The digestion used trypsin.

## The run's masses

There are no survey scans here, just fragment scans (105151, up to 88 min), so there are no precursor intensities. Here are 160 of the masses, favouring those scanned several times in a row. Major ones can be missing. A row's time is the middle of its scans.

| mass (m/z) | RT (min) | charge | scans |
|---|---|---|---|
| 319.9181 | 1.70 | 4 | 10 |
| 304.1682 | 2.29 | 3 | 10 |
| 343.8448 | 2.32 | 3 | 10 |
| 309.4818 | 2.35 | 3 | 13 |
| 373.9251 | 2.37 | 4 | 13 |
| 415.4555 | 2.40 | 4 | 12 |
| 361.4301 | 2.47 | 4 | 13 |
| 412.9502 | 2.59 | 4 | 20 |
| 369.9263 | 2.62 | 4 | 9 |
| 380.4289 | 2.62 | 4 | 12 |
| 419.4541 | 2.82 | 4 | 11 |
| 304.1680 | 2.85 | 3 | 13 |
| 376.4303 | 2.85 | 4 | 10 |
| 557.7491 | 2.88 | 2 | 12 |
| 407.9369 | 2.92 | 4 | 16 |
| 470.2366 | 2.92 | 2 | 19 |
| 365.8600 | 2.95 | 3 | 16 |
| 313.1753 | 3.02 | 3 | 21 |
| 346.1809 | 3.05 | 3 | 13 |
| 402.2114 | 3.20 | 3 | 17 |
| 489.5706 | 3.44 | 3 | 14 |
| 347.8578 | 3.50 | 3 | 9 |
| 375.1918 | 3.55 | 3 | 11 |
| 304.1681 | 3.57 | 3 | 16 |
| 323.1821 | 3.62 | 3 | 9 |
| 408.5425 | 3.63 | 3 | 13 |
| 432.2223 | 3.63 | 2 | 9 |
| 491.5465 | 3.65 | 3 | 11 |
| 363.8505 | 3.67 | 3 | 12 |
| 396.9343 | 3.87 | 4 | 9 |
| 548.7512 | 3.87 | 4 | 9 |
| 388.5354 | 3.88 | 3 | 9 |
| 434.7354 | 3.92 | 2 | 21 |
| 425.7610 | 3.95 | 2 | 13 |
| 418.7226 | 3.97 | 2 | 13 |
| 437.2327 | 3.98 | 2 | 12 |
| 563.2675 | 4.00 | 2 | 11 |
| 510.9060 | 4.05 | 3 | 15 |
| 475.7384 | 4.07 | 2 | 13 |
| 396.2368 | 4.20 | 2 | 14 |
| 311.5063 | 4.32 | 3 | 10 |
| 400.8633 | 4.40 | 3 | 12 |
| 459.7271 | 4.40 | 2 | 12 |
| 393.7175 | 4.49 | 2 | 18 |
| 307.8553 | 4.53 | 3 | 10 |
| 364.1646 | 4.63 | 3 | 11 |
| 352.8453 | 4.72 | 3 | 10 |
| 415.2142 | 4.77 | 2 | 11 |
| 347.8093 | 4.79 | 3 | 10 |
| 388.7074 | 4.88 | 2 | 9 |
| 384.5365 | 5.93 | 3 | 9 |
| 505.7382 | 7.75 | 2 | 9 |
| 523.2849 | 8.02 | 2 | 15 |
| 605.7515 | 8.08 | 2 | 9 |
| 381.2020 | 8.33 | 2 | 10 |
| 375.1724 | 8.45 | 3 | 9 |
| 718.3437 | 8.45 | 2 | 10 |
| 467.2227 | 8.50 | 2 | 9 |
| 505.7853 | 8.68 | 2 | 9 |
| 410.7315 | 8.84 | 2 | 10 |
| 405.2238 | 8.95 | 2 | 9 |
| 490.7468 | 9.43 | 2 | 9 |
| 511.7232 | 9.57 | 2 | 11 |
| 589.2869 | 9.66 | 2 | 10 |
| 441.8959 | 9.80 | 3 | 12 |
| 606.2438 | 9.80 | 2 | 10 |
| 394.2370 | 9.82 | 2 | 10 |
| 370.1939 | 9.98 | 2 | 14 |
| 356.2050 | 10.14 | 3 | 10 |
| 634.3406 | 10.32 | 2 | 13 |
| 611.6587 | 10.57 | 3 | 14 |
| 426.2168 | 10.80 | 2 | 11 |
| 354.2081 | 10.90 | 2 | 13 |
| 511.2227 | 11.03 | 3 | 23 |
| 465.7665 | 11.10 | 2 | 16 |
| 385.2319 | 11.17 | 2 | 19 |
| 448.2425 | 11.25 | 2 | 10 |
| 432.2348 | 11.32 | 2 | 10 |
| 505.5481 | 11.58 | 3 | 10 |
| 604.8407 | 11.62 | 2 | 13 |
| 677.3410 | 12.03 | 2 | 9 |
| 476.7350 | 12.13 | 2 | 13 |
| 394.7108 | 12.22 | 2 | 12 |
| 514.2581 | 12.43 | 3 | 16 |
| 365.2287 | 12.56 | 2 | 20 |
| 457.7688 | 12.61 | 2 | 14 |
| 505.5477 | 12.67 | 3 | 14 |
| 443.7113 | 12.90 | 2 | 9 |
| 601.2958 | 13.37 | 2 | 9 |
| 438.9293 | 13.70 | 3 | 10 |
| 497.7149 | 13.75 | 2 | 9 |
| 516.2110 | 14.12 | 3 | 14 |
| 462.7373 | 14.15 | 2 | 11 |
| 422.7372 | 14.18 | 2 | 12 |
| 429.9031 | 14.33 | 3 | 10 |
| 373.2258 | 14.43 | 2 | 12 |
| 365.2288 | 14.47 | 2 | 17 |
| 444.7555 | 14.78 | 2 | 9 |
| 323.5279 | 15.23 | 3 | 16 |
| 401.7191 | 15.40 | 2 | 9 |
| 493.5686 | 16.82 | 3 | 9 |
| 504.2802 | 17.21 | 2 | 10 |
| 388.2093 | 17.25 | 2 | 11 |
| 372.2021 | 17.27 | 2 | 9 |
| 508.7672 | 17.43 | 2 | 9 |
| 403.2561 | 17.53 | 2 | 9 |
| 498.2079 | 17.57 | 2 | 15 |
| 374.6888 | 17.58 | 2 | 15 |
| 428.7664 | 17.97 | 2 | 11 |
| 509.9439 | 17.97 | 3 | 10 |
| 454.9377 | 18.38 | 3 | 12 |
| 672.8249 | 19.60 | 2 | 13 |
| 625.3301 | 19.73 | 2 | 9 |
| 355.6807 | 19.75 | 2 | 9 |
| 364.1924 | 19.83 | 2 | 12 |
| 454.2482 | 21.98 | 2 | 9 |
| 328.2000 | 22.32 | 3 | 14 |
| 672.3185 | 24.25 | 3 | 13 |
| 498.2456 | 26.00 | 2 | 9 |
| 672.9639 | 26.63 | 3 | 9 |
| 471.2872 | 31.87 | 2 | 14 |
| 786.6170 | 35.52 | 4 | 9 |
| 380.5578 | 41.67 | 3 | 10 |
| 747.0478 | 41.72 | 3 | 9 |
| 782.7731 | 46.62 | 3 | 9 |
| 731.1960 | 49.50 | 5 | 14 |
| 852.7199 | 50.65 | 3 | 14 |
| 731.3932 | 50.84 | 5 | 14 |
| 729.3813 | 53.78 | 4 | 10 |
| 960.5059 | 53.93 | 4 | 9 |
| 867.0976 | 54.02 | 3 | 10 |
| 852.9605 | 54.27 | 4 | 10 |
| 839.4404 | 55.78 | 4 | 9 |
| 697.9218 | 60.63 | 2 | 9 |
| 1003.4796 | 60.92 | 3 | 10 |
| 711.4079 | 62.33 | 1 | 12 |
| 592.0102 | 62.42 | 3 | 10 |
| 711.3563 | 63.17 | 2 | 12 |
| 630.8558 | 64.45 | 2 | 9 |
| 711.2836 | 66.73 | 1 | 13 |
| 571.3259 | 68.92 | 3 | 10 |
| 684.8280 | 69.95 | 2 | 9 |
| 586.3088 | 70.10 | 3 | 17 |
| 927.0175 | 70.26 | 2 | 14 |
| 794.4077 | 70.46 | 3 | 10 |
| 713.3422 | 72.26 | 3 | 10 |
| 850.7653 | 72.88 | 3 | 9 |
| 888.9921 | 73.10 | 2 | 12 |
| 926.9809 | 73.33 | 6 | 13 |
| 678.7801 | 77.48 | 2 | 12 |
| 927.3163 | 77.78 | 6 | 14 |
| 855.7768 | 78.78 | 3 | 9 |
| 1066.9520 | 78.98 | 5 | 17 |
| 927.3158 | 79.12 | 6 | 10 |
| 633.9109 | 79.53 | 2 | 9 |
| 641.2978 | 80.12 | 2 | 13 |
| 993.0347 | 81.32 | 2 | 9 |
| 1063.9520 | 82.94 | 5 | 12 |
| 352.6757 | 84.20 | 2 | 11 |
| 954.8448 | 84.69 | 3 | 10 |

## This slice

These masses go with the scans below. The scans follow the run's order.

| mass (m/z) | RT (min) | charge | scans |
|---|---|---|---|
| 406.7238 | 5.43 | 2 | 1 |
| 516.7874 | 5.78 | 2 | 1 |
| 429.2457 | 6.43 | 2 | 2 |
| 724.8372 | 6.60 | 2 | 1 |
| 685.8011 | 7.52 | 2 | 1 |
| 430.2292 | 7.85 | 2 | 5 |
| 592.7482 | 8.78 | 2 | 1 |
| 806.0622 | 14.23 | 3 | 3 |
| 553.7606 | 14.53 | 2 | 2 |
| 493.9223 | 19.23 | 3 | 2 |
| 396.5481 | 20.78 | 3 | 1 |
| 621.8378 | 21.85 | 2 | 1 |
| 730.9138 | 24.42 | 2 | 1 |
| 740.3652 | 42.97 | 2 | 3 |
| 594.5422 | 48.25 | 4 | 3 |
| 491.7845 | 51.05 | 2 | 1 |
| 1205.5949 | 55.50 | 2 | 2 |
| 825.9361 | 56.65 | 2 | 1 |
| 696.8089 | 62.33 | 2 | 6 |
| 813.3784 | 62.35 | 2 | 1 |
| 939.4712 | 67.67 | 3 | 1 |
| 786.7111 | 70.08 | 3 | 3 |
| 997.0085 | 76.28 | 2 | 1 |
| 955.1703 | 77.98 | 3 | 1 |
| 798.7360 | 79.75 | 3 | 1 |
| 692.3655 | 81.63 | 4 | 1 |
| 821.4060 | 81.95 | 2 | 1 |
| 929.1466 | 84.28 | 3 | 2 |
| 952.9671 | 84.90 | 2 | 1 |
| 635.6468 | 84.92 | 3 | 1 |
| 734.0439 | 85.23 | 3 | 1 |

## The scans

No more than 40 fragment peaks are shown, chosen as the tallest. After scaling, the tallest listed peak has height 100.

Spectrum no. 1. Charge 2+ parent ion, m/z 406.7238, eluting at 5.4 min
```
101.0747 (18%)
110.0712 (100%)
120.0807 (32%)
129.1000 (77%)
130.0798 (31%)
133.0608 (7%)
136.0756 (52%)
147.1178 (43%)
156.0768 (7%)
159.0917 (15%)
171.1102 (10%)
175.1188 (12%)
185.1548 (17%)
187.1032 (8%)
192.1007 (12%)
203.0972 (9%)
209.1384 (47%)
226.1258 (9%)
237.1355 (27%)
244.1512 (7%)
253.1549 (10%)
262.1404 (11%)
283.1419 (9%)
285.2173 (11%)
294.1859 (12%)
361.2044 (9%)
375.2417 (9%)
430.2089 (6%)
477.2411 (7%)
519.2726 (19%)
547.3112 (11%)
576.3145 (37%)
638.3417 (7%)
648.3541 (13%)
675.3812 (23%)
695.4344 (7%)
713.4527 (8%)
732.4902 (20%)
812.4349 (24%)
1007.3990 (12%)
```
Annotated peaks: 110.0712 [H immonium] | 209.1384 [a2] | 576.3145 [y5] | 120.0807 [F immonium] | 237.1355 [b2] | 675.3812 [y6] | 519.2726 [b5] | 294.1859 [y2] | 283.1419 [GPQ internal] | 187.1032 [b4-H2O++] | 430.2089 [GPQF internal]
Top hit: HVGPQFK, 90%

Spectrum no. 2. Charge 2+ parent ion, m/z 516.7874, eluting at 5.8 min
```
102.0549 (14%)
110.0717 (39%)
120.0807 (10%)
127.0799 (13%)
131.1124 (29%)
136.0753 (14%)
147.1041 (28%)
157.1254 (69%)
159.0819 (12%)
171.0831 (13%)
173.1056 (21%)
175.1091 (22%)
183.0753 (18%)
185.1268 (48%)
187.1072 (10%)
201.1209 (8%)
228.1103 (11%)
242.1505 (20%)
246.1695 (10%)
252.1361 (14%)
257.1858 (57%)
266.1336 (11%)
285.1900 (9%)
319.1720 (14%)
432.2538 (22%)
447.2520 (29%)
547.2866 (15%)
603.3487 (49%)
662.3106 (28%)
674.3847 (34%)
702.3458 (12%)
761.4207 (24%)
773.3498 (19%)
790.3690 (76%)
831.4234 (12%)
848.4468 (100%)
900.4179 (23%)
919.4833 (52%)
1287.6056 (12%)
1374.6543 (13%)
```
Annotated peaks: 848.4468 [y9] | 919.4833 [y10] | 603.3487 [y6] | 185.1268 [b2] | 674.3847 [y7] | 447.2520 [y4] | 761.4207 [y8] | 831.4234 [y9-NH3]
Top hit: IASSAGVSNVK, 99%

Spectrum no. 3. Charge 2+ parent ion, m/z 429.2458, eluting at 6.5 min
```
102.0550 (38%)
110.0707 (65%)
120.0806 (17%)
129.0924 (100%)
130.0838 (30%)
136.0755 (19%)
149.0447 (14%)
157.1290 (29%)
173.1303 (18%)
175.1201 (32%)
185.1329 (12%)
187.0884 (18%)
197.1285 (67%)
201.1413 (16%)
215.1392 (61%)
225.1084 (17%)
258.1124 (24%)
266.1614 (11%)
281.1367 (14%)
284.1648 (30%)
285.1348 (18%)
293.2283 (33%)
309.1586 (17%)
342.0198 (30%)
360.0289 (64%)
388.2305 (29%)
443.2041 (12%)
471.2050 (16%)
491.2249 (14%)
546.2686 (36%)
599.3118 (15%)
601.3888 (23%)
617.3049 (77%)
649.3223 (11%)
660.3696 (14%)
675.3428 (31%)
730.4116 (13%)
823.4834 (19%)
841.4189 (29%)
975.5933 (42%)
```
Annotated peaks: 102.0550 [E immonium] | 175.1201 [y1] | 388.2305 [y4] | 258.1124 [b3]
Top hit: AGEIVAAAR, 90%

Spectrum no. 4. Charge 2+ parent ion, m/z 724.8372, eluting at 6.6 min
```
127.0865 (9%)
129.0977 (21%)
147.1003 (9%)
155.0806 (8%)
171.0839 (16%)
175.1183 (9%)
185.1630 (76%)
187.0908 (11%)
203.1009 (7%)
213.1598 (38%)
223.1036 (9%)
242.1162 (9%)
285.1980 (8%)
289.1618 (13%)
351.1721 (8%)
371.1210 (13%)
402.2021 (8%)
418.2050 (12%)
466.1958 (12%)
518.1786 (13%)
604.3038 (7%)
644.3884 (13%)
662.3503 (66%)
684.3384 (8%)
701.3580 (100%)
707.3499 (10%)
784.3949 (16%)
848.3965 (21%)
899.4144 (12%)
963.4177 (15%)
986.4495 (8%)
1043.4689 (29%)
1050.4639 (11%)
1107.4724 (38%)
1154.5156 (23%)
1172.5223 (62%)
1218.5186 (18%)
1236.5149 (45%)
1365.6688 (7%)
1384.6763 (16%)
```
Annotated peaks: 701.3580 [y6] | 185.1630 [a2] | 1172.5223 [y11-CH4SO] | 1236.5149 [y11] | 1107.4724 [y10] | 213.1598 [b2] | 1043.4689 [y10-CH4SO] | 848.3965 [y7] | 784.3949 [y7-CH4SO] | 963.4177 [y8] | 289.1618 [y2] | 418.2050 [y3] | 175.1183 [y1] | 684.3384 [y6-NH3] | 986.4495 [y9-CH4SO] | 604.3038 [y5]
Top hit: IVEGSDM[Oxidation]PSVENR, 99%

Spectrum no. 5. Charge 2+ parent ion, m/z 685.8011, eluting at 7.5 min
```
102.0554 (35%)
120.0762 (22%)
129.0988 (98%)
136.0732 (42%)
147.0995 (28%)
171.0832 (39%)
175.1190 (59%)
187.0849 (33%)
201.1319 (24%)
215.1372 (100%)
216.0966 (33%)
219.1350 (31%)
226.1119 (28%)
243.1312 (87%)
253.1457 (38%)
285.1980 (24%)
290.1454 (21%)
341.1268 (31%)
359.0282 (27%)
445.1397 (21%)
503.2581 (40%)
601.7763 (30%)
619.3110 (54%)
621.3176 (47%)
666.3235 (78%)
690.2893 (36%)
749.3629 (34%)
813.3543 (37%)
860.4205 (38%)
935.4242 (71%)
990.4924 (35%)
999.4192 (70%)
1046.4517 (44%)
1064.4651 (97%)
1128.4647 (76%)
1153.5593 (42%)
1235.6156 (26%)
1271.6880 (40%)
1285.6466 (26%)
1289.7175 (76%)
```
Annotated peaks: 215.1372 [a2] | 1064.4651 [y9-CH4SO] | 243.1312 [b2] | 666.3235 [y5] | 1128.4647 [y9] | 935.4242 [y8-CH4SO] | 999.4192 [y8] | 175.1190 [y1] | 136.0732 [Y immonium] | 503.2581 [y4] | 813.3543 [y6] | 102.0554 [E immonium] | 749.3629 [y6-CH4SO] | 290.1454 [y2]
Top hit: LEEGEM[Oxidation]YNVDR, 99%

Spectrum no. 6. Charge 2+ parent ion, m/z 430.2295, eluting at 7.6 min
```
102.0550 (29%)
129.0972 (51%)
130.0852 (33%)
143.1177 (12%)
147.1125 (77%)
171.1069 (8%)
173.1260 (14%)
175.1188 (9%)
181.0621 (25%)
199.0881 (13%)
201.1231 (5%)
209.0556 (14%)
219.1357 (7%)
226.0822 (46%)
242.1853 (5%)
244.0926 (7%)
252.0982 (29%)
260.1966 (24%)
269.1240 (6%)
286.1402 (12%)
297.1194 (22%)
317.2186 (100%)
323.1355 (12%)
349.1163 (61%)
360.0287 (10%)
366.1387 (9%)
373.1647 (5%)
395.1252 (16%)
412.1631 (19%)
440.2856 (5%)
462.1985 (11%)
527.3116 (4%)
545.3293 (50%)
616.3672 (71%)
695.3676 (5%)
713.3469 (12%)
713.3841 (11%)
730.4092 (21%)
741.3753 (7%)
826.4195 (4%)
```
Annotated peaks: 317.2186 [y3] | 147.1125 [y1] | 616.3672 [y6] | 545.3293 [y5] | 226.0822 [b2-H2O] | 130.0852 [y1-NH3] | 102.0550 [a1] | 260.1966 [y2] | 297.1194 [b3-H2O] | 730.4092 [y7] | 713.3469 [b7] | 286.1402 [DIG internal] | 713.3841 [y7-NH3] | 244.0926 [b2] | 242.1853 [y2-H2O]
Top hit: ENADIGLK, 99%

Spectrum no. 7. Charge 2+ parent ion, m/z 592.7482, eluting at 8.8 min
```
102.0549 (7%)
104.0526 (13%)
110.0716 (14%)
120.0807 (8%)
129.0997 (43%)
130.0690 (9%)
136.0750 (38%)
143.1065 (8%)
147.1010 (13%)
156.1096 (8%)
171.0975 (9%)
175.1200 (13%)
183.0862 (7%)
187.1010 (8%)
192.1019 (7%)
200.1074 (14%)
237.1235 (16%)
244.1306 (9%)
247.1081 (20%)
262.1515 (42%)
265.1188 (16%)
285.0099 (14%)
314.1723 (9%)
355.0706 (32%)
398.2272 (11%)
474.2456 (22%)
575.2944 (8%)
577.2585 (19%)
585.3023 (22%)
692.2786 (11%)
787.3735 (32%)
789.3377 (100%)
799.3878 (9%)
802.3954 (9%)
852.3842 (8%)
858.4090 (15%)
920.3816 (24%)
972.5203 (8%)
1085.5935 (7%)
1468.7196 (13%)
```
Annotated peaks: 789.3377 [y7] | 262.1515 [y2] | 136.0750 [Y immonium] | 920.3816 [y8] | 247.1081 [b2-H2O] | 577.2585 [y5] | 265.1188 [b2] | 237.1235 [a2] | 175.1200 [y1] | 104.0526 [M immonium] | 102.0549 [E immonium]
Top hit: YTMPDAEDSR, 99%

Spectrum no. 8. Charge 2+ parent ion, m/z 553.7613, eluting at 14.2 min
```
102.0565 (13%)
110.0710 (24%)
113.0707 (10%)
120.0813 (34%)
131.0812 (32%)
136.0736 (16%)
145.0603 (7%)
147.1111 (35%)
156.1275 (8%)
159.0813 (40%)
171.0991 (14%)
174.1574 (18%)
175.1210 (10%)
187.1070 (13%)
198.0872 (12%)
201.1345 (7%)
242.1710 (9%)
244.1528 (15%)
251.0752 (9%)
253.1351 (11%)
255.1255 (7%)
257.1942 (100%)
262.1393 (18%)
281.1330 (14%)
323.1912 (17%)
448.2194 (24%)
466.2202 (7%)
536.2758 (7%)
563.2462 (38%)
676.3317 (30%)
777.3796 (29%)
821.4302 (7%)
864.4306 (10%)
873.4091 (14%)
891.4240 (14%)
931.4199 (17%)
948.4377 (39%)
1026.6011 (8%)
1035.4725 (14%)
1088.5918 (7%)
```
Annotated peaks: 948.4377 [y8] | 563.2462 [y4] | 147.1111 [y1] | 131.0812 [a2] | 676.3317 [y5] | 777.3796 [y6] | 448.2194 [y3] | 262.1393 [y2] | 931.4199 [y8-NH3] | 1035.4725 [y9] | 873.4091 [y7-H2O] | 891.4240 [y7] | 198.0872 [b3-H2O] | 145.0603 [SG internal]
Top hit: ASGNTLDWDK, 99%

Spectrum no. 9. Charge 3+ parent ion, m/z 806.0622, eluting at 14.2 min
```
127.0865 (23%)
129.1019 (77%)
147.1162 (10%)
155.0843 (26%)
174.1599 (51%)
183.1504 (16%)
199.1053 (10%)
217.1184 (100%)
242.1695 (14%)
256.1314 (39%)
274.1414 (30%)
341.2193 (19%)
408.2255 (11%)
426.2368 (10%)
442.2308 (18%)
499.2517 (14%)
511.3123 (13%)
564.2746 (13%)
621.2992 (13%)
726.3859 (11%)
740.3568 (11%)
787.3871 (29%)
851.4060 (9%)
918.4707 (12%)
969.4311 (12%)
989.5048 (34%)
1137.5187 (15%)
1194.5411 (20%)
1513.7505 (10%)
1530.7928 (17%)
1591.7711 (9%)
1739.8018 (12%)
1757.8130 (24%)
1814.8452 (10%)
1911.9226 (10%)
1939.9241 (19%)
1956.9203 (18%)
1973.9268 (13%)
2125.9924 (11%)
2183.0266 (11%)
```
Annotated peaks: 217.1184 [y2-NH3] | 129.1019 [y1-H2O] | 256.1314 [GTP internal] | 274.1414 [y3-NH3] | 155.0843 [b2] | 127.0865 [a2] | 2125.9924 [b24] | 2183.0266 [b25]
Top hit: GPPGKNGSPGSPGEPGPSGTPGQKGSK, 20%; alternatively SLGSLSQGSTNSNMLDVQGGAHKK, 15%; alternatively anything else, 65%

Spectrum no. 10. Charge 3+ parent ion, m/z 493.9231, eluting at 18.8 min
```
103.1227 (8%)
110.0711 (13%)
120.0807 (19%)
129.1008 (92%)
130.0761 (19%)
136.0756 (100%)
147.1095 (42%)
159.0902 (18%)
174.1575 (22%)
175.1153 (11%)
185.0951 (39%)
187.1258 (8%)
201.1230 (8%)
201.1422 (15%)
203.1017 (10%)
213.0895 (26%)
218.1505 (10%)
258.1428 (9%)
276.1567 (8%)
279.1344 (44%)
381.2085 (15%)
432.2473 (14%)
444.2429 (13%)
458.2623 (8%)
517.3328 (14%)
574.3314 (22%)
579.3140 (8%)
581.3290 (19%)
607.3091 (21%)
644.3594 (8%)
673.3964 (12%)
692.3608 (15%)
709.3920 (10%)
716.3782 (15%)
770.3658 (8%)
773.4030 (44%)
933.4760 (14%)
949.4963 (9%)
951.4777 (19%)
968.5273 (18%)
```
Annotated peaks: 136.0756 [Y immonium] | 129.1008 [y1-H2O] | 607.3091 [b5] | 581.3290 [y5] | 381.2085 [y3] | 692.3608 [y6-NH3] | 444.2429 [b4] | 218.1505 [y2] | 709.3920 [y6] | 201.1230 [y2-NH3] | 579.3140 [a5] | 770.3658 [b6]
Top hit: KVTDYYQSIYAK via the M+1 peak, 99%

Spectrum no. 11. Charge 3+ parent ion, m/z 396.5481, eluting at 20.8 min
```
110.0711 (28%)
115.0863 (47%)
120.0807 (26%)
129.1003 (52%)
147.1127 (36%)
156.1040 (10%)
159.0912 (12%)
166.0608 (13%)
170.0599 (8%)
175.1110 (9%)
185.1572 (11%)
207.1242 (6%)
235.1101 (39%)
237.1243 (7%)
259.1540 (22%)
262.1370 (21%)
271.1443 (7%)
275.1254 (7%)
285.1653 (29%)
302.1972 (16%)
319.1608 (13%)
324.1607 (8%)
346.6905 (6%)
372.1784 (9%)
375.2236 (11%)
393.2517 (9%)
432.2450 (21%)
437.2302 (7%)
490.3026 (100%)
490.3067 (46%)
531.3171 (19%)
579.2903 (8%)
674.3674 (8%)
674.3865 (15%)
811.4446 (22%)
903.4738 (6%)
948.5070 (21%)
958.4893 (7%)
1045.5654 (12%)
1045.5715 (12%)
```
Annotated peaks: 115.0863 [a2] | 147.1127 [y1] | 110.0711 [H immonium] | 811.4446 [y6] | 948.5070 [y7] | 262.1370 [y2] | 674.3865 [y5] | 159.0912 [W immonium] | 1045.5654 [y8] | 375.2236 [y3] | 372.1784 [PHH internal] | 437.2302 [HWL internal]
Top hit: AAPHHWLLDK, 99%

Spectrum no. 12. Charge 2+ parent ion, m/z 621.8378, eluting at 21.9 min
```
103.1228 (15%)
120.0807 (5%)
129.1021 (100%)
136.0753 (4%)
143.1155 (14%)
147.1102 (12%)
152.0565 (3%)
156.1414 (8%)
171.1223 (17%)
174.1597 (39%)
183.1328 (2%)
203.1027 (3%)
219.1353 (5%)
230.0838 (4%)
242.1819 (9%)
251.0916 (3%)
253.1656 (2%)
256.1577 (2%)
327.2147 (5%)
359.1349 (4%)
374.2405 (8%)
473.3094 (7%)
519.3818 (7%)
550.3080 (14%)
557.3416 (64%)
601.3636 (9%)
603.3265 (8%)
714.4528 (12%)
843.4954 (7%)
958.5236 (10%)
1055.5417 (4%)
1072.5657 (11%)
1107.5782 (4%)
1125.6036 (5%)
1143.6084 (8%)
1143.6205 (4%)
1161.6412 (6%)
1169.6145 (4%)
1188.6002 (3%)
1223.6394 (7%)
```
Annotated peaks: 129.1021 [y1-H2O] | 714.4528 [y6] | 1072.5657 [y9] | 958.5236 [y8] | 601.3636 [y5] | 1143.6084 [y10] | 374.2405 [y3] | 843.4954 [y7] | 473.3094 [y4] | 1055.5417 [y9-NH3]
Top hit: VANDELQVNIK, 99%

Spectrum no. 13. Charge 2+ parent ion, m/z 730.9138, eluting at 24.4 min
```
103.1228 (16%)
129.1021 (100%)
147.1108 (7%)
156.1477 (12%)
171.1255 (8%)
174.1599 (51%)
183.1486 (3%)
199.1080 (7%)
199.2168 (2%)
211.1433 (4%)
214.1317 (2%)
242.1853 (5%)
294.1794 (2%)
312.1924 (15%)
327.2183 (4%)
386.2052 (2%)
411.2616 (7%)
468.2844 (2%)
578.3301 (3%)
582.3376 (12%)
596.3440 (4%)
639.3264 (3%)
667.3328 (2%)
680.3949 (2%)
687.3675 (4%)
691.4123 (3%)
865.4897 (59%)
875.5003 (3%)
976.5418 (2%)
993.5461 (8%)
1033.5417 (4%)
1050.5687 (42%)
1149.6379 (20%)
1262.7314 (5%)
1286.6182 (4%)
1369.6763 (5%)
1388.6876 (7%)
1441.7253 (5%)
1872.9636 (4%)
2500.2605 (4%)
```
Annotated peaks: 129.1021 [y1-H2O] | 1149.6379 [y10] | 312.1924 [b3] | 993.5461 [y9] | 199.1080 [b2] | 147.1108 [y1] | 1262.7314 [y11] | 468.2844 [b4] | 294.1794 [b3-H2O] | 680.3949 [y12++]
Top hit: TPIRFAQTQALSK, 80%; alternatively anything else, 20%

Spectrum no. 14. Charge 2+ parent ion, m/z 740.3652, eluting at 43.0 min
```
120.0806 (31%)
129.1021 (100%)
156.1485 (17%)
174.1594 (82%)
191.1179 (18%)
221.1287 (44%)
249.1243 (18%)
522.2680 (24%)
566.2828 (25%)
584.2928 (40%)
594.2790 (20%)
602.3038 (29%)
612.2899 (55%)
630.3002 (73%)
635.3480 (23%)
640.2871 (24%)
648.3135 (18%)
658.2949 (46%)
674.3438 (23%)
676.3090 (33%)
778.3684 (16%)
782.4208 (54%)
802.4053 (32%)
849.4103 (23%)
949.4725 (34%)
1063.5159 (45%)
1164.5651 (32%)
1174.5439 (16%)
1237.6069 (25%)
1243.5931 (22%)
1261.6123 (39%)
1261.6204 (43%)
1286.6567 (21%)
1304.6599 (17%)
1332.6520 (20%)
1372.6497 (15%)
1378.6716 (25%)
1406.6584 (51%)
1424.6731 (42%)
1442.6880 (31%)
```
Annotated peaks: 1063.5159 [y9] | 1261.6204 [y11] | 949.4725 [y8] | 1164.5651 [y10] | 802.4053 [y7] | 120.0806 [F immonium] | 674.3438 [y6] | 191.1179 [a2]
Top hit: AFPTNFQDLEAAR, 99%

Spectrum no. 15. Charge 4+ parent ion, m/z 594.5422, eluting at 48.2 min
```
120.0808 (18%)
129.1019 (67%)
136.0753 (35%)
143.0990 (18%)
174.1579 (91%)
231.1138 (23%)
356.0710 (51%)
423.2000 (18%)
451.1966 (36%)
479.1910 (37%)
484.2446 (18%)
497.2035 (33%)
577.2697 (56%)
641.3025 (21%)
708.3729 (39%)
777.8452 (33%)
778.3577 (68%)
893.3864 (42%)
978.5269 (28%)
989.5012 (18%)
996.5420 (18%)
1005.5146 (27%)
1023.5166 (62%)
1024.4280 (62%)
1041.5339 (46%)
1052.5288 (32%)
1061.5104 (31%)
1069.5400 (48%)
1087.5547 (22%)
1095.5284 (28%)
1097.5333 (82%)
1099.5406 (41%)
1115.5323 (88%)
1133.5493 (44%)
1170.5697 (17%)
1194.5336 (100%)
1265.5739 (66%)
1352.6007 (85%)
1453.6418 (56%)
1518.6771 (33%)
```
Annotated peaks: 1194.5336 [y10] | 1115.5323 [y20-NH3++] | 1352.6007 [y12] | 778.3577 [y6] | 1265.5739 [y11] | 1024.4280 [y8] | 1453.6418 [y13] | 577.2697 [b5-H2O] | 893.3864 [y7] | 708.3729 [b6] | 479.1910 [b4-NH3] | 136.0753 [Y immonium] | 777.8452 [y14++] | 641.3025 [y5] | 120.0808 [F immonium]
Top hit: QFGYVILTTSAGIMDHEEAHR, 99%

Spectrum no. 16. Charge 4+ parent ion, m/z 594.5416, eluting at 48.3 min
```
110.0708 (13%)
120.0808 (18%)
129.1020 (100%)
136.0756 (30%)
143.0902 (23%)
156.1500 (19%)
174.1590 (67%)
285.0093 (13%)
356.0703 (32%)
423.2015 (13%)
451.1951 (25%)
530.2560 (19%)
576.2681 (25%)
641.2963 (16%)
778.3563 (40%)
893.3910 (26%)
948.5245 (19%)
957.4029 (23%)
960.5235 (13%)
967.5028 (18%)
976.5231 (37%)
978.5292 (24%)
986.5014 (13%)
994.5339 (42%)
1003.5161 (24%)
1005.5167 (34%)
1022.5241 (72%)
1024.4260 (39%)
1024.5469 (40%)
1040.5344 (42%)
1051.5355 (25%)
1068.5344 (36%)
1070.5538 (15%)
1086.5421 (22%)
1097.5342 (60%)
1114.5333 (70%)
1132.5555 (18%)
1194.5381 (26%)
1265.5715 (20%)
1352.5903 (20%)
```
Same precursor as scan 15 and at about the same time. Recurring here: scan 15's y5, y6, y7, y8, y10, y11 and y12.
Annotated peaks: 778.3563 [y6] | 1024.4260 [y8] | 136.0756 [Y immonium] | 893.3910 [y7] | 1194.5381 [y10] | 1352.5903 [y12] | 1265.5715 [y11] | 120.0808 [F immonium] | 641.2963 [y5] | 110.0708 [H immonium]
Top hit: QFGYVILTTSAGIMDHEEAHR, 90%

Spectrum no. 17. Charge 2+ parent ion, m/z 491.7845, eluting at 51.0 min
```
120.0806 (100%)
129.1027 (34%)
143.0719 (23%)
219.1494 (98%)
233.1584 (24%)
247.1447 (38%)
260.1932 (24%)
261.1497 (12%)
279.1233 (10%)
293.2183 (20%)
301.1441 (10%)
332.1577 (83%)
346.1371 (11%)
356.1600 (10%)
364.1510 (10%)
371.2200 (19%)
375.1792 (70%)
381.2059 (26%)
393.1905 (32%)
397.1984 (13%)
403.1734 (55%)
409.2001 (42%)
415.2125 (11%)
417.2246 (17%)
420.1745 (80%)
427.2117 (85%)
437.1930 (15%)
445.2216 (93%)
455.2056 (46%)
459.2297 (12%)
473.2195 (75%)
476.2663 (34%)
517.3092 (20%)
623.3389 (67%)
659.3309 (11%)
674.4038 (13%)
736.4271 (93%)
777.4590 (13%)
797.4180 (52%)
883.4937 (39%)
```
Annotated peaks: 120.0806 [F immonium] | 219.1494 [a2] | 736.4271 [y6] | 623.3389 [y5] | 883.4937 [y7] | 247.1447 [b2] | 129.1027 [y1-H2O] | 476.2663 [y4] | 260.1932 [y2] | 346.1371 [FSE-H2O internal] | 364.1510 [FSE internal]
Top hit: VFIFSELK, 99%

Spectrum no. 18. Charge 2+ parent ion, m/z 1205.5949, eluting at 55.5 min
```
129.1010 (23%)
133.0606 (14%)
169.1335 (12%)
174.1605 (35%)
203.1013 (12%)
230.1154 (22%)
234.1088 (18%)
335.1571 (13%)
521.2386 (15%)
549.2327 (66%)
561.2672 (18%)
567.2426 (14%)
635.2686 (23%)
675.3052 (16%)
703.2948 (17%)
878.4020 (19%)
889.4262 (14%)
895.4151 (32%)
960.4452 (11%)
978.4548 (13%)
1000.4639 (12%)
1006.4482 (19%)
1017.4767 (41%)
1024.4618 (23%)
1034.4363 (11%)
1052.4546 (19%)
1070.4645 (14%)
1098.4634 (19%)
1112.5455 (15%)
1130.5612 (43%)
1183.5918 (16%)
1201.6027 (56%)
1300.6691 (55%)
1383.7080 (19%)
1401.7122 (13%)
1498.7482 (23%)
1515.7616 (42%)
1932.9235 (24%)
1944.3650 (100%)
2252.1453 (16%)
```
Annotated peaks: 1201.6027 [b10] | 1300.6691 [b11] | 1130.5612 [b9] | 1515.7616 [b13] | 1017.4767 [b8] | 895.4151 [y8] | 1498.7482 [b13-NH3] | 1383.7080 [b12-H2O] | 234.1088 [y2] | 561.2672 [PVSNY internal] | 1183.5918 [b10-H2O] | 1112.5455 [b9-H2O] | 889.4262 [b7] | 133.0606 [y1] | 1401.7122 [b12] | 335.1571 [y3] | 1000.4639 [b8-NH3] | 203.1013 [TT internal]
Top hit: ENLFFTHQLAVTNPVSNYTTN, 90%

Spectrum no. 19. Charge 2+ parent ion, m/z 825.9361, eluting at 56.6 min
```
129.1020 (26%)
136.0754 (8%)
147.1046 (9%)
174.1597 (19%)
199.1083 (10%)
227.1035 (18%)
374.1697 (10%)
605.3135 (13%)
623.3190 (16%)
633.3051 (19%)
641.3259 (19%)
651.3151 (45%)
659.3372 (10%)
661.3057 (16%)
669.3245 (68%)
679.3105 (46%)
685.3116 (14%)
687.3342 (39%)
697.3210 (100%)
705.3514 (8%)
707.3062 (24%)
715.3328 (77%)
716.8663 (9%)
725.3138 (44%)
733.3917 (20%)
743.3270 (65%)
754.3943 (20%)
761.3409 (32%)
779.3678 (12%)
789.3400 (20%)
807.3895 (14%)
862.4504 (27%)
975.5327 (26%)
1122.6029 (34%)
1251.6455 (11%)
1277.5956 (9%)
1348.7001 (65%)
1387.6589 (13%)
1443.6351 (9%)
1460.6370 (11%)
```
Annotated peaks: 1348.7001 [y12] | 1122.6029 [y10] | 862.4504 [y8] | 975.5327 [y9] | 129.1020 [y1-H2O] | 1251.6455 [y11] | 716.8663 [y13-NH3++]
Top hit: ISTPEFLEASESLVK via the M+1 peak, 90%

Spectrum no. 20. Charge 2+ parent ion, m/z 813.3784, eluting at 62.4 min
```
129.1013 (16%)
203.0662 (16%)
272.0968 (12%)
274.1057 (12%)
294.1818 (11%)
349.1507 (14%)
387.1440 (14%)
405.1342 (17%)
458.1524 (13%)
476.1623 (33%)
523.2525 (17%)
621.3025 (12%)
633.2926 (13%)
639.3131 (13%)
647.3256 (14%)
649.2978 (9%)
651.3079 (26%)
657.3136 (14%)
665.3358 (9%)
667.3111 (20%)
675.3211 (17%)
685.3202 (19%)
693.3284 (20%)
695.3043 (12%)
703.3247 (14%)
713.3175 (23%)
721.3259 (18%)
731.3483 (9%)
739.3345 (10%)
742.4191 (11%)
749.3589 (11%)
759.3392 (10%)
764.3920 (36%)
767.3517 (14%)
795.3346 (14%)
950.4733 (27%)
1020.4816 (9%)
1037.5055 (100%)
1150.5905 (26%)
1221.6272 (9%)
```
Annotated peaks: 1037.5055 [y8] | 764.3920 [y6] | 476.1623 [b5] | 950.4733 [y7] | 1150.5905 [y9] | 651.3079 [y5] | 523.2525 [y4] | 129.1013 [y1-H2O] | 203.0662 [b2] | 458.1524 [b5-H2O] | 274.1057 [SDA internal] | 294.1818 [y2] | 1020.4816 [y8-NH3] | 1221.6272 [y10]
Top hit: DSSDAISWLQNDFK, 99%

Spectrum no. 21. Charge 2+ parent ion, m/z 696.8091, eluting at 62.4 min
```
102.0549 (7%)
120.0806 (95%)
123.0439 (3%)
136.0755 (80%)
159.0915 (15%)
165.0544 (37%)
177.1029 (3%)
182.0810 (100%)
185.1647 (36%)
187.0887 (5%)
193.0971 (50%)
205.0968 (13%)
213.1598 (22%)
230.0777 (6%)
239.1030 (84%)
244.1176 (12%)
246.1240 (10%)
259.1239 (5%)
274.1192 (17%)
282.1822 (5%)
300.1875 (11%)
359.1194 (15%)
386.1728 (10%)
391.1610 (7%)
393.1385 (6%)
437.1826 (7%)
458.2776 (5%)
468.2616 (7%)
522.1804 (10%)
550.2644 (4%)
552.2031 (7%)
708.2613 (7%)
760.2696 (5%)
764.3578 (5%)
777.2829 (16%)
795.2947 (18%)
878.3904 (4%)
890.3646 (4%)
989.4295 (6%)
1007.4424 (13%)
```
Annotated peaks: 182.0810 [y1] | 120.0806 [F immonium] | 239.1030 [y2] | 136.0755 [Y immonium] | 185.1647 [a2] | 213.1598 [b2] | 274.1192 [SW internal] | 359.1194 [DNE internal] | 159.0915 [W immonium] | 205.0968 [FG internal] | 1007.4424 [b8] | 300.1875 [b3] | 246.1240 [SW-CO internal] | 386.1728 [y3] | 522.1804 [YDNE internal] | 102.0549 [E immonium] | 468.2616 [b4-H2O] | 437.1826 [SWY internal] | 391.1610 [NEF internal] | 989.4295 [b8-H2O] | 230.0777 [DN internal] | 393.1385 [YDN internal] | 282.1822 [b3-H2O] | 764.3578 [b6] | 878.3904 [b7] | 177.1029 [FG-CO internal]
Top hit: LVSWYDNEFGY, 99%

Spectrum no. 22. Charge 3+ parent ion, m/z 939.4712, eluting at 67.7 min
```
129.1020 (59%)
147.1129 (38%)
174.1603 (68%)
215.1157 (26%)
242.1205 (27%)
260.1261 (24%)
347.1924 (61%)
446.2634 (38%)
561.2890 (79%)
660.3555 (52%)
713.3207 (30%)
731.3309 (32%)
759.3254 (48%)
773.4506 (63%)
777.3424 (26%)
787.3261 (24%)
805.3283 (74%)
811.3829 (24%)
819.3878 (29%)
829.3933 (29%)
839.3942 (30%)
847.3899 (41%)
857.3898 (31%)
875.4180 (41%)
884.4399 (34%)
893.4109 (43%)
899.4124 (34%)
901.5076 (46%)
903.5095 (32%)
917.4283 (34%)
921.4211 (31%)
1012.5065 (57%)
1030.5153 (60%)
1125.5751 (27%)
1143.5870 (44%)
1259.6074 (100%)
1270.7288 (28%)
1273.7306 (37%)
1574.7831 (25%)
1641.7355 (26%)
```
Annotated peaks: 1259.6074 [y11] | 561.2890 [y5] | 773.4506 [y7] | 347.1924 [y3] | 1030.5153 [b10] | 129.1020 [y1-H2O] | 1012.5065 [b10-H2O] | 660.3555 [y6] | 901.5076 [y8] | 1143.5870 [b11] | 147.1129 [y1] | 446.2634 [y4] | 917.4283 [b9] | 899.4124 [b9-H2O] | 1125.5751 [b11-H2O] | 1574.7831 [y14] | 260.1261 [b3]
Top hit: SATIEEQTGLIVDSLDDQQLVDVAEK, 99%

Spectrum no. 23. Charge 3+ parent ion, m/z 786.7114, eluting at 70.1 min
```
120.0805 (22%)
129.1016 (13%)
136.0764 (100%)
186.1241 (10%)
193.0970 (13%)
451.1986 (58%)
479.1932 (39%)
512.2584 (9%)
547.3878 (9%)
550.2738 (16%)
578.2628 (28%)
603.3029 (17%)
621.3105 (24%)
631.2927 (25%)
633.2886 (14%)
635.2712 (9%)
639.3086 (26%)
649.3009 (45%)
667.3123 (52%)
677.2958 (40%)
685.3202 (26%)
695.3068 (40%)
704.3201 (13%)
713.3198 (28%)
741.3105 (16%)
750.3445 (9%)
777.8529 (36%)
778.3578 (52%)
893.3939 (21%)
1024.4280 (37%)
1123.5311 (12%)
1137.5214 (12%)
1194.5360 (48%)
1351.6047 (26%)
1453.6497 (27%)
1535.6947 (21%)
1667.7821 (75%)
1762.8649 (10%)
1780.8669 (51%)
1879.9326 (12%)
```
Against scan 16, the neutral mass is about 17.02 Da lighter. The peaks in common include scan 16's y6, y7, y8 and y10.
Annotated peaks: 136.0764 [Y immonium] | 1667.7821 [y15] | 451.1986 [a4] | 778.3578 [y6] | 1780.8669 [y16] | 1194.5360 [y10] | 479.1932 [b4] | 1024.4280 [y8] | 777.8529 [y14++] | 578.2628 [b5] | 1453.6497 [y13] | 120.0805 [F immonium] | 893.3939 [y7] | 633.2886 [y11++] | 1879.9326 [y17] | 1137.5214 [y9] | 1762.8649 [y16-H2O] | 512.2584 [y4]
Top hit: [Gln->pyro-Glu]-QFGYVILTTSAGIMDHEEAHR, 99%

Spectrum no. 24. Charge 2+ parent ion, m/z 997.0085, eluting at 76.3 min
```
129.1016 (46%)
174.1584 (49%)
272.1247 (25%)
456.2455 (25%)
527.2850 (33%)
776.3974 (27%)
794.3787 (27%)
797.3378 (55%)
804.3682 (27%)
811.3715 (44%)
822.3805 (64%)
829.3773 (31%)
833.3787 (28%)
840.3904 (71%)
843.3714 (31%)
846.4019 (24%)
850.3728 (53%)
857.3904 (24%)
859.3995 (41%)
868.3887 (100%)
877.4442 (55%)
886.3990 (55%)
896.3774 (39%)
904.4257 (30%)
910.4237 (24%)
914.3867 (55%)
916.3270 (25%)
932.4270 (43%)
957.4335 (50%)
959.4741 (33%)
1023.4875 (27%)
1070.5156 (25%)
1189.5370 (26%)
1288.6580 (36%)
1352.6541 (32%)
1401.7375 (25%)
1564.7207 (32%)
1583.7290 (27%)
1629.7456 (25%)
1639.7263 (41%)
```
Annotated peaks: 797.3378 [y6] | 1288.6580 [y11-CH4SO] | 527.2850 [b6] | 1352.6541 [y11] | 1023.4875 [y8] | 456.2455 [b5] | 272.1247 [b3] | 1401.7375 [y12-CH4SO] | 910.4237 [y7]
Top hit: AAELAAIDTLLISDSWM[Oxidation]R via the M+1 peak, 80%; alternatively AAELAAIDTLLISDSW[Oxidation]MR via the M+1 peak, 5%

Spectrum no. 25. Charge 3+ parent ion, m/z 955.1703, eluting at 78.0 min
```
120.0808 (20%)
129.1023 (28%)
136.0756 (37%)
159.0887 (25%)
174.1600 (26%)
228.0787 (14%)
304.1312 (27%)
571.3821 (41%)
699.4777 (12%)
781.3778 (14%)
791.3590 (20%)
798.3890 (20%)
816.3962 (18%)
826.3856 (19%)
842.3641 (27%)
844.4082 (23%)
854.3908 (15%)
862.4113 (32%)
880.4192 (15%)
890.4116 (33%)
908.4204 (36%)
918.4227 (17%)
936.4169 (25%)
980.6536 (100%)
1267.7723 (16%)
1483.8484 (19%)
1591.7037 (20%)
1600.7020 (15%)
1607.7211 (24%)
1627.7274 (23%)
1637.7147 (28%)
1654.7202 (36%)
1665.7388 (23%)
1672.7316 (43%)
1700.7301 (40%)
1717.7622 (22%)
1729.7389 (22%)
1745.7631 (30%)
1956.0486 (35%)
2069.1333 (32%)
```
Annotated peaks: 980.6536 [y9] | 571.3821 [y5] | 136.0756 [Y immonium] | 1956.0486 [y18] | 2069.1333 [y19] | 129.1023 [y1-H2O] | 304.1312 [b3-H2O] | 1483.8484 [y13] | 1267.7723 [y11] | 699.4777 [y6]
Top hit: GTYVM[Oxidation]NLLSDAAQSETWPALKPLLTK, 90%

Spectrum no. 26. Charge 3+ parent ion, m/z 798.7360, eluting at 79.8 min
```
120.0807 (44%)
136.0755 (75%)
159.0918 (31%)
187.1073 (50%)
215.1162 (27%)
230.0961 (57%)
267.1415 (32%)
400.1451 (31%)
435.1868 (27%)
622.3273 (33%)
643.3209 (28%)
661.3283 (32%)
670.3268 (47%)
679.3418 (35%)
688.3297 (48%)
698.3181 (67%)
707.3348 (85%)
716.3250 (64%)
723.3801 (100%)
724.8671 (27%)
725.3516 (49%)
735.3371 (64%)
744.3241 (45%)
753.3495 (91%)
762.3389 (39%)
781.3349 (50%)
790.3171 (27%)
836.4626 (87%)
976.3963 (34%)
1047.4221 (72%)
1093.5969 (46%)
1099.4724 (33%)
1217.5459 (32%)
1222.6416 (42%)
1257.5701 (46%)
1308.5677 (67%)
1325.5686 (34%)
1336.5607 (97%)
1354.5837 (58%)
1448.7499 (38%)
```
Annotated peaks: 723.3801 [y6] | 836.4626 [y7] | 1093.5969 [y10] | 120.0807 [F immonium] | 1222.6416 [y11] | 1448.7499 [y13] | 622.3273 [y5] | 159.0918 [W immonium] | 400.1451 [b4-H2O] | 724.8671 [y13++]
Top hit: DNTSILWNPEEGSLLTQFATR via the M+2 peak, 90%

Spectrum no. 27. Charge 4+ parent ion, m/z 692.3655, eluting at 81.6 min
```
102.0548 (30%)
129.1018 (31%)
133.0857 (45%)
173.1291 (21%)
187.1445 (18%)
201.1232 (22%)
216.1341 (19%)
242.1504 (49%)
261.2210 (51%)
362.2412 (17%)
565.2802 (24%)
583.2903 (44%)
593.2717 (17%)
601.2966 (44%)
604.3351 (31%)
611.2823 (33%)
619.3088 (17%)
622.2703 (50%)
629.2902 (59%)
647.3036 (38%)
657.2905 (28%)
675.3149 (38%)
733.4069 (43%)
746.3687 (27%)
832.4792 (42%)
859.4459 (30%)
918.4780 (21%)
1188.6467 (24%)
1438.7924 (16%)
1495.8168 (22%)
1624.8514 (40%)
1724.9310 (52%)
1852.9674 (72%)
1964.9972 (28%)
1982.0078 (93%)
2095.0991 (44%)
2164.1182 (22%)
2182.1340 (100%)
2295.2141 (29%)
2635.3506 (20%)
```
Annotated peaks: 2182.1340 [y19] | 1982.0078 [y17] | 1852.9674 [y16] | 242.1504 [b2] | 2095.0991 [y18] | 733.4069 [y6] | 832.4792 [y7] | 1624.8514 [y14] | 129.1018 [y1-H2O] | 102.0548 [E immonium] | 2295.2141 [y20] | 1964.9972 [y17-NH3] | 1188.6467 [y10] | 2164.1182 [y19-H2O] | 1495.8168 [y13] | 201.1232 [LS internal] | 173.1291 [LS-CO internal] | 918.4780 [y16-NH3++] | 2635.3506 [y23-H2O] | 216.1341 [SK internal] | 362.2412 [y3] | 1438.7924 [y12]
Top hit: LQETLSLEEVEGHLNEIVEEISKK, 99%

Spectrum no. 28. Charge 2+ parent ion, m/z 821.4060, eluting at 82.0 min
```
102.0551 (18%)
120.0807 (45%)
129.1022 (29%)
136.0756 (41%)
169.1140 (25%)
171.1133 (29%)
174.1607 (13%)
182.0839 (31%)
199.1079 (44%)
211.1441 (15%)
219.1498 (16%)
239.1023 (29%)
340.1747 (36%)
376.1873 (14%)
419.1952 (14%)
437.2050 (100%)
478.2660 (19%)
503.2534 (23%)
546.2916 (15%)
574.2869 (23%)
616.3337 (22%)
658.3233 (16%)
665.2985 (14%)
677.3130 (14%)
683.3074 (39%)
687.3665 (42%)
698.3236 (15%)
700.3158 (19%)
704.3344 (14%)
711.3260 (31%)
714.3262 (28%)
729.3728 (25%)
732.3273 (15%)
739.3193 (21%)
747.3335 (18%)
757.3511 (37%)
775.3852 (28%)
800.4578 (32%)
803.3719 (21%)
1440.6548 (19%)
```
Annotated peaks: 437.2050 [y4] | 120.0807 [F immonium] | 687.3665 [b6] | 136.0756 [Y immonium] | 800.4578 [b7] | 182.0839 [y1] | 239.1023 [y2] | 574.2869 [b5] | 503.2534 [PIEY internal] | 616.3337 [PIEYL internal] | 102.0551 [E immonium] | 546.2916 [a5] | 419.1952 [y4-H2O]
Top hit: APIEYLLFEEPTGY, 90%

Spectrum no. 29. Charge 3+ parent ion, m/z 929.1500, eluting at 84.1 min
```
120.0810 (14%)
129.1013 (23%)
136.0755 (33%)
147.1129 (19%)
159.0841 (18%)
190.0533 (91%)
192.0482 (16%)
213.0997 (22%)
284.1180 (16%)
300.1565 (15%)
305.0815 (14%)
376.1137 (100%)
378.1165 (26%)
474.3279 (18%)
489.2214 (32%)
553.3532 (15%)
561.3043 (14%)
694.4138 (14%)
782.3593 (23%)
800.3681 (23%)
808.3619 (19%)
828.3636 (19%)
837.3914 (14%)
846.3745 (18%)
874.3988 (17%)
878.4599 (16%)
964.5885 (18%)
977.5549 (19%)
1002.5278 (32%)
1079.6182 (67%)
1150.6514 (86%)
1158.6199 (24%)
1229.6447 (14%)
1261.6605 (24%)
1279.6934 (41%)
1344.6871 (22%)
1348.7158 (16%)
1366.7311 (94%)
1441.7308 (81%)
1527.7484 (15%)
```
Annotated peaks: 1441.7308 [b14] | 136.0755 [Y immonium] | 1002.5278 [y8] | 1158.6199 [b11] | 129.1013 [y1-H2O] | 1344.6871 [b13] | 147.1129 [y1] | 977.5549 [b10-H2O] | 561.3043 [y4] | 694.4138 [b7] | 1229.6447 [y11]
Top hit: VPEAALLSLTYGEPDAGVNEVVDIWK, 90%

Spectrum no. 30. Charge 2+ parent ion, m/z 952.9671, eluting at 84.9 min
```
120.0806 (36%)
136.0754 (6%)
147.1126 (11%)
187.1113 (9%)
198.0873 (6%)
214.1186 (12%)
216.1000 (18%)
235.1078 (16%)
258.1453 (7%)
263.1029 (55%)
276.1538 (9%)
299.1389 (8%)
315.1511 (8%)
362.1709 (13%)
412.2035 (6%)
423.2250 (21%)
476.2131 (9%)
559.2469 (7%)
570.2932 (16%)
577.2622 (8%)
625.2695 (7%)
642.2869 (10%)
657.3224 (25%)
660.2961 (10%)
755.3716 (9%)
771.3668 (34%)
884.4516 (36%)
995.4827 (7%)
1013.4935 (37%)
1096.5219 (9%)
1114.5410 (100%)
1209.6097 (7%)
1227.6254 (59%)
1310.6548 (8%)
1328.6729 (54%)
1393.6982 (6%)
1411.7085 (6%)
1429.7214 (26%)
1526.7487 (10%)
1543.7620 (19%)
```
Annotated peaks: 1114.5410 [y9] | 1227.6254 [y10] | 263.1029 [b2] | 1328.6729 [y11] | 1013.4935 [y8] | 120.0806 [F immonium] | 884.4516 [y7] | 771.3668 [y6] | 1429.7214 [y12] | 657.3224 [y5] | 423.2250 [y3] | 1543.7620 [y13] | 216.1000 [NT internal] | 235.1078 [a2] | 570.2932 [y4] | 362.1709 [b3] | 214.1186 [VN internal] | 147.1126 [y1] | 660.2961 [b6-H2O] | 1526.7487 [y13-NH3] | 1096.5219 [y9-H2O] | 276.1538 [y2] | 476.2131 [b4] | 577.2622 [b5] | 1310.6548 [y11-H2O] | 995.4827 [y8-H2O] | 258.1453 [y2-H2O] | 559.2469 [b5-H2O] | 1209.6097 [y10-H2O] | 198.0873 [NT-H2O internal] | 1411.7085 [y12-H2O]
Top hit: FDVNTTLTELNSFFEK, 99%

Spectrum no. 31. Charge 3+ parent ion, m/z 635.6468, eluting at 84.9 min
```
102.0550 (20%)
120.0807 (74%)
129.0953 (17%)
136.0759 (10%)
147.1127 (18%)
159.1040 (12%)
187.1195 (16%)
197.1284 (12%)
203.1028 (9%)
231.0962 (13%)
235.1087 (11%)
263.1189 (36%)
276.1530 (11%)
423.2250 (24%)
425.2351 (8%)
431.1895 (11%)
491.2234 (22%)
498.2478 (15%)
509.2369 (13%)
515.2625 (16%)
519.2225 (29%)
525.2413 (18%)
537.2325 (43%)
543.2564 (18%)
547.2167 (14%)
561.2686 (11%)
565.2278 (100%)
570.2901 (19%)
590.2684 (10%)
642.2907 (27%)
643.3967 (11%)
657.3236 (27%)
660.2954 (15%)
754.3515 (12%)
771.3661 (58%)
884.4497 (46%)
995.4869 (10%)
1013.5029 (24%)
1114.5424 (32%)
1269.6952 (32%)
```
The same neutral mass as scan 30, at another charge and at about the same time. Recurring here: scan 30's y2, y3, y4, y5, y6, y7, y8 and y9.
Annotated peaks: 120.0807 [F immonium] | 771.3661 [y6] | 884.4497 [y7] | 1114.5424 [y9] | 657.3236 [y5] | 1013.5029 [y8] | 423.2250 [y3] | 102.0550 [E immonium] | 570.2901 [y4] | 147.1127 [y1] | 515.2625 [y13+++] | 498.2478 [y8-H2O++] | 660.2954 [b6-H2O] | 231.0962 [TE internal] | 276.1530 [y2] | 235.1087 [a2] | 995.4869 [y8-H2O] | 203.1028 [TT internal]
Top hit: FDVNTTLTELNSFFEK, 99%

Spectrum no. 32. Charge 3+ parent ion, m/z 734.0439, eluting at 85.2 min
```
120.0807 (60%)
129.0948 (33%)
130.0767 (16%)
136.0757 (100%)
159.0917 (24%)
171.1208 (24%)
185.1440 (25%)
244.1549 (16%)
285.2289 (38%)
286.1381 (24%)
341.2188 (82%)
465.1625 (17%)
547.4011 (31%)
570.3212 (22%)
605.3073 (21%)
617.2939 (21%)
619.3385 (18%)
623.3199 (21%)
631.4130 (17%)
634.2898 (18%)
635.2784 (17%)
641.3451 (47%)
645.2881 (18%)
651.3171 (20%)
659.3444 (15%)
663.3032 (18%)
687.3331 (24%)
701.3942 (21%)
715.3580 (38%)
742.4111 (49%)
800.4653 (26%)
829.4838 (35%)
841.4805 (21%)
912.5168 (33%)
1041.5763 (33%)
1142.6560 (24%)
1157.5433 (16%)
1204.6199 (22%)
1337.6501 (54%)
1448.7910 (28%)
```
Annotated peaks: 136.0757 [Y immonium] | 341.2188 [y3] | 742.4111 [y8] | 912.5168 [y10] | 286.1381 [b3] | 570.3212 [y6] | 1204.6199 [y12] | 841.4805 [y9]
Top hit: GLDYYTGLIYEAVTAASAPPK, 85%; alternatively GLDYYTGIIYEAVTAASAPPK, 5%

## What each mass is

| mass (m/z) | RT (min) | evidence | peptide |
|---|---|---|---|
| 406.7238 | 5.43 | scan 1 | HVGPQFK |
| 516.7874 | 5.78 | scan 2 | IASSAGVSNVK |
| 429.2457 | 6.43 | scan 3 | AGEIVAAAR |
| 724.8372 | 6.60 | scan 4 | IVEGSDM[Oxidation]PSVENR |
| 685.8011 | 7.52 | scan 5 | LEEGEM[Oxidation]YNVDR |
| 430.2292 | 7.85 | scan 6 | ENADIGLK |
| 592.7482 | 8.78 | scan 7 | YTMPDAEDSR |
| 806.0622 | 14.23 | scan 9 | GPPGKNGSPGSPGEPGPSGTPGQKGSK (only a guess) |
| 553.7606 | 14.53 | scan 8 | ASGNTLDWDK |
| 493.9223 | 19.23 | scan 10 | KVTDYYQSIYAK via the M+1 peak |
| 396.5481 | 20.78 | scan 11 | AAPHHWLLDK |
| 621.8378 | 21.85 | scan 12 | VANDELQVNIK |
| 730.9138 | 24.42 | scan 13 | TPIRFAQTQALSK (uncertain) |
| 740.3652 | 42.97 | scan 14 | AFPTNFQDLEAAR |
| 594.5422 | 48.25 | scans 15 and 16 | QFGYVILTTSAGIMDHEEAHR |
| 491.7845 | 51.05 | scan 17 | VFIFSELK |
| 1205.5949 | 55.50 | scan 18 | ENLFFTHQLAVTNPVSNYTTN |
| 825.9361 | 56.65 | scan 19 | ISTPEFLEASESLVK via the M+1 peak |
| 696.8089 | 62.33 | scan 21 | LVSWYDNEFGY |
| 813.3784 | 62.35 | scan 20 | DSSDAISWLQNDFK |
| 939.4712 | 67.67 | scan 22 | SATIEEQTGLIVDSLDDQQLVDVAEK |
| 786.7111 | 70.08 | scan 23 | [Gln->pyro-Glu]-QFGYVILTTSAGIMDHEEAHR |
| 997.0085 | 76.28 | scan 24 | AAELAAIDTLLISDSWM[Oxidation]R via the M+1 peak (site uncertain) |
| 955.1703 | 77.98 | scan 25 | GTYVM[Oxidation]NLLSDAAQSETWPALKPLLTK |
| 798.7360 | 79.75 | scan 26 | DNTSILWNPEEGSLLTQFATR via the M+2 peak |
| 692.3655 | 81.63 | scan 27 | LQETLSLEEVEGHLNEIVEEISKK |
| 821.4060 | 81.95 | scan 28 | APIEYLLFEEPTGY |
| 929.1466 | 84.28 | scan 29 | VPEAALLSLTYGEPDAGVNEVVDIWK |
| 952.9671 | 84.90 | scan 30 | FDVNTTLTELNSFFEK |
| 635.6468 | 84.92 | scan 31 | FDVNTTLTELNSFFEK |
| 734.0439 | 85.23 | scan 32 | GLDYYTGLIYEAVTAASAPPK |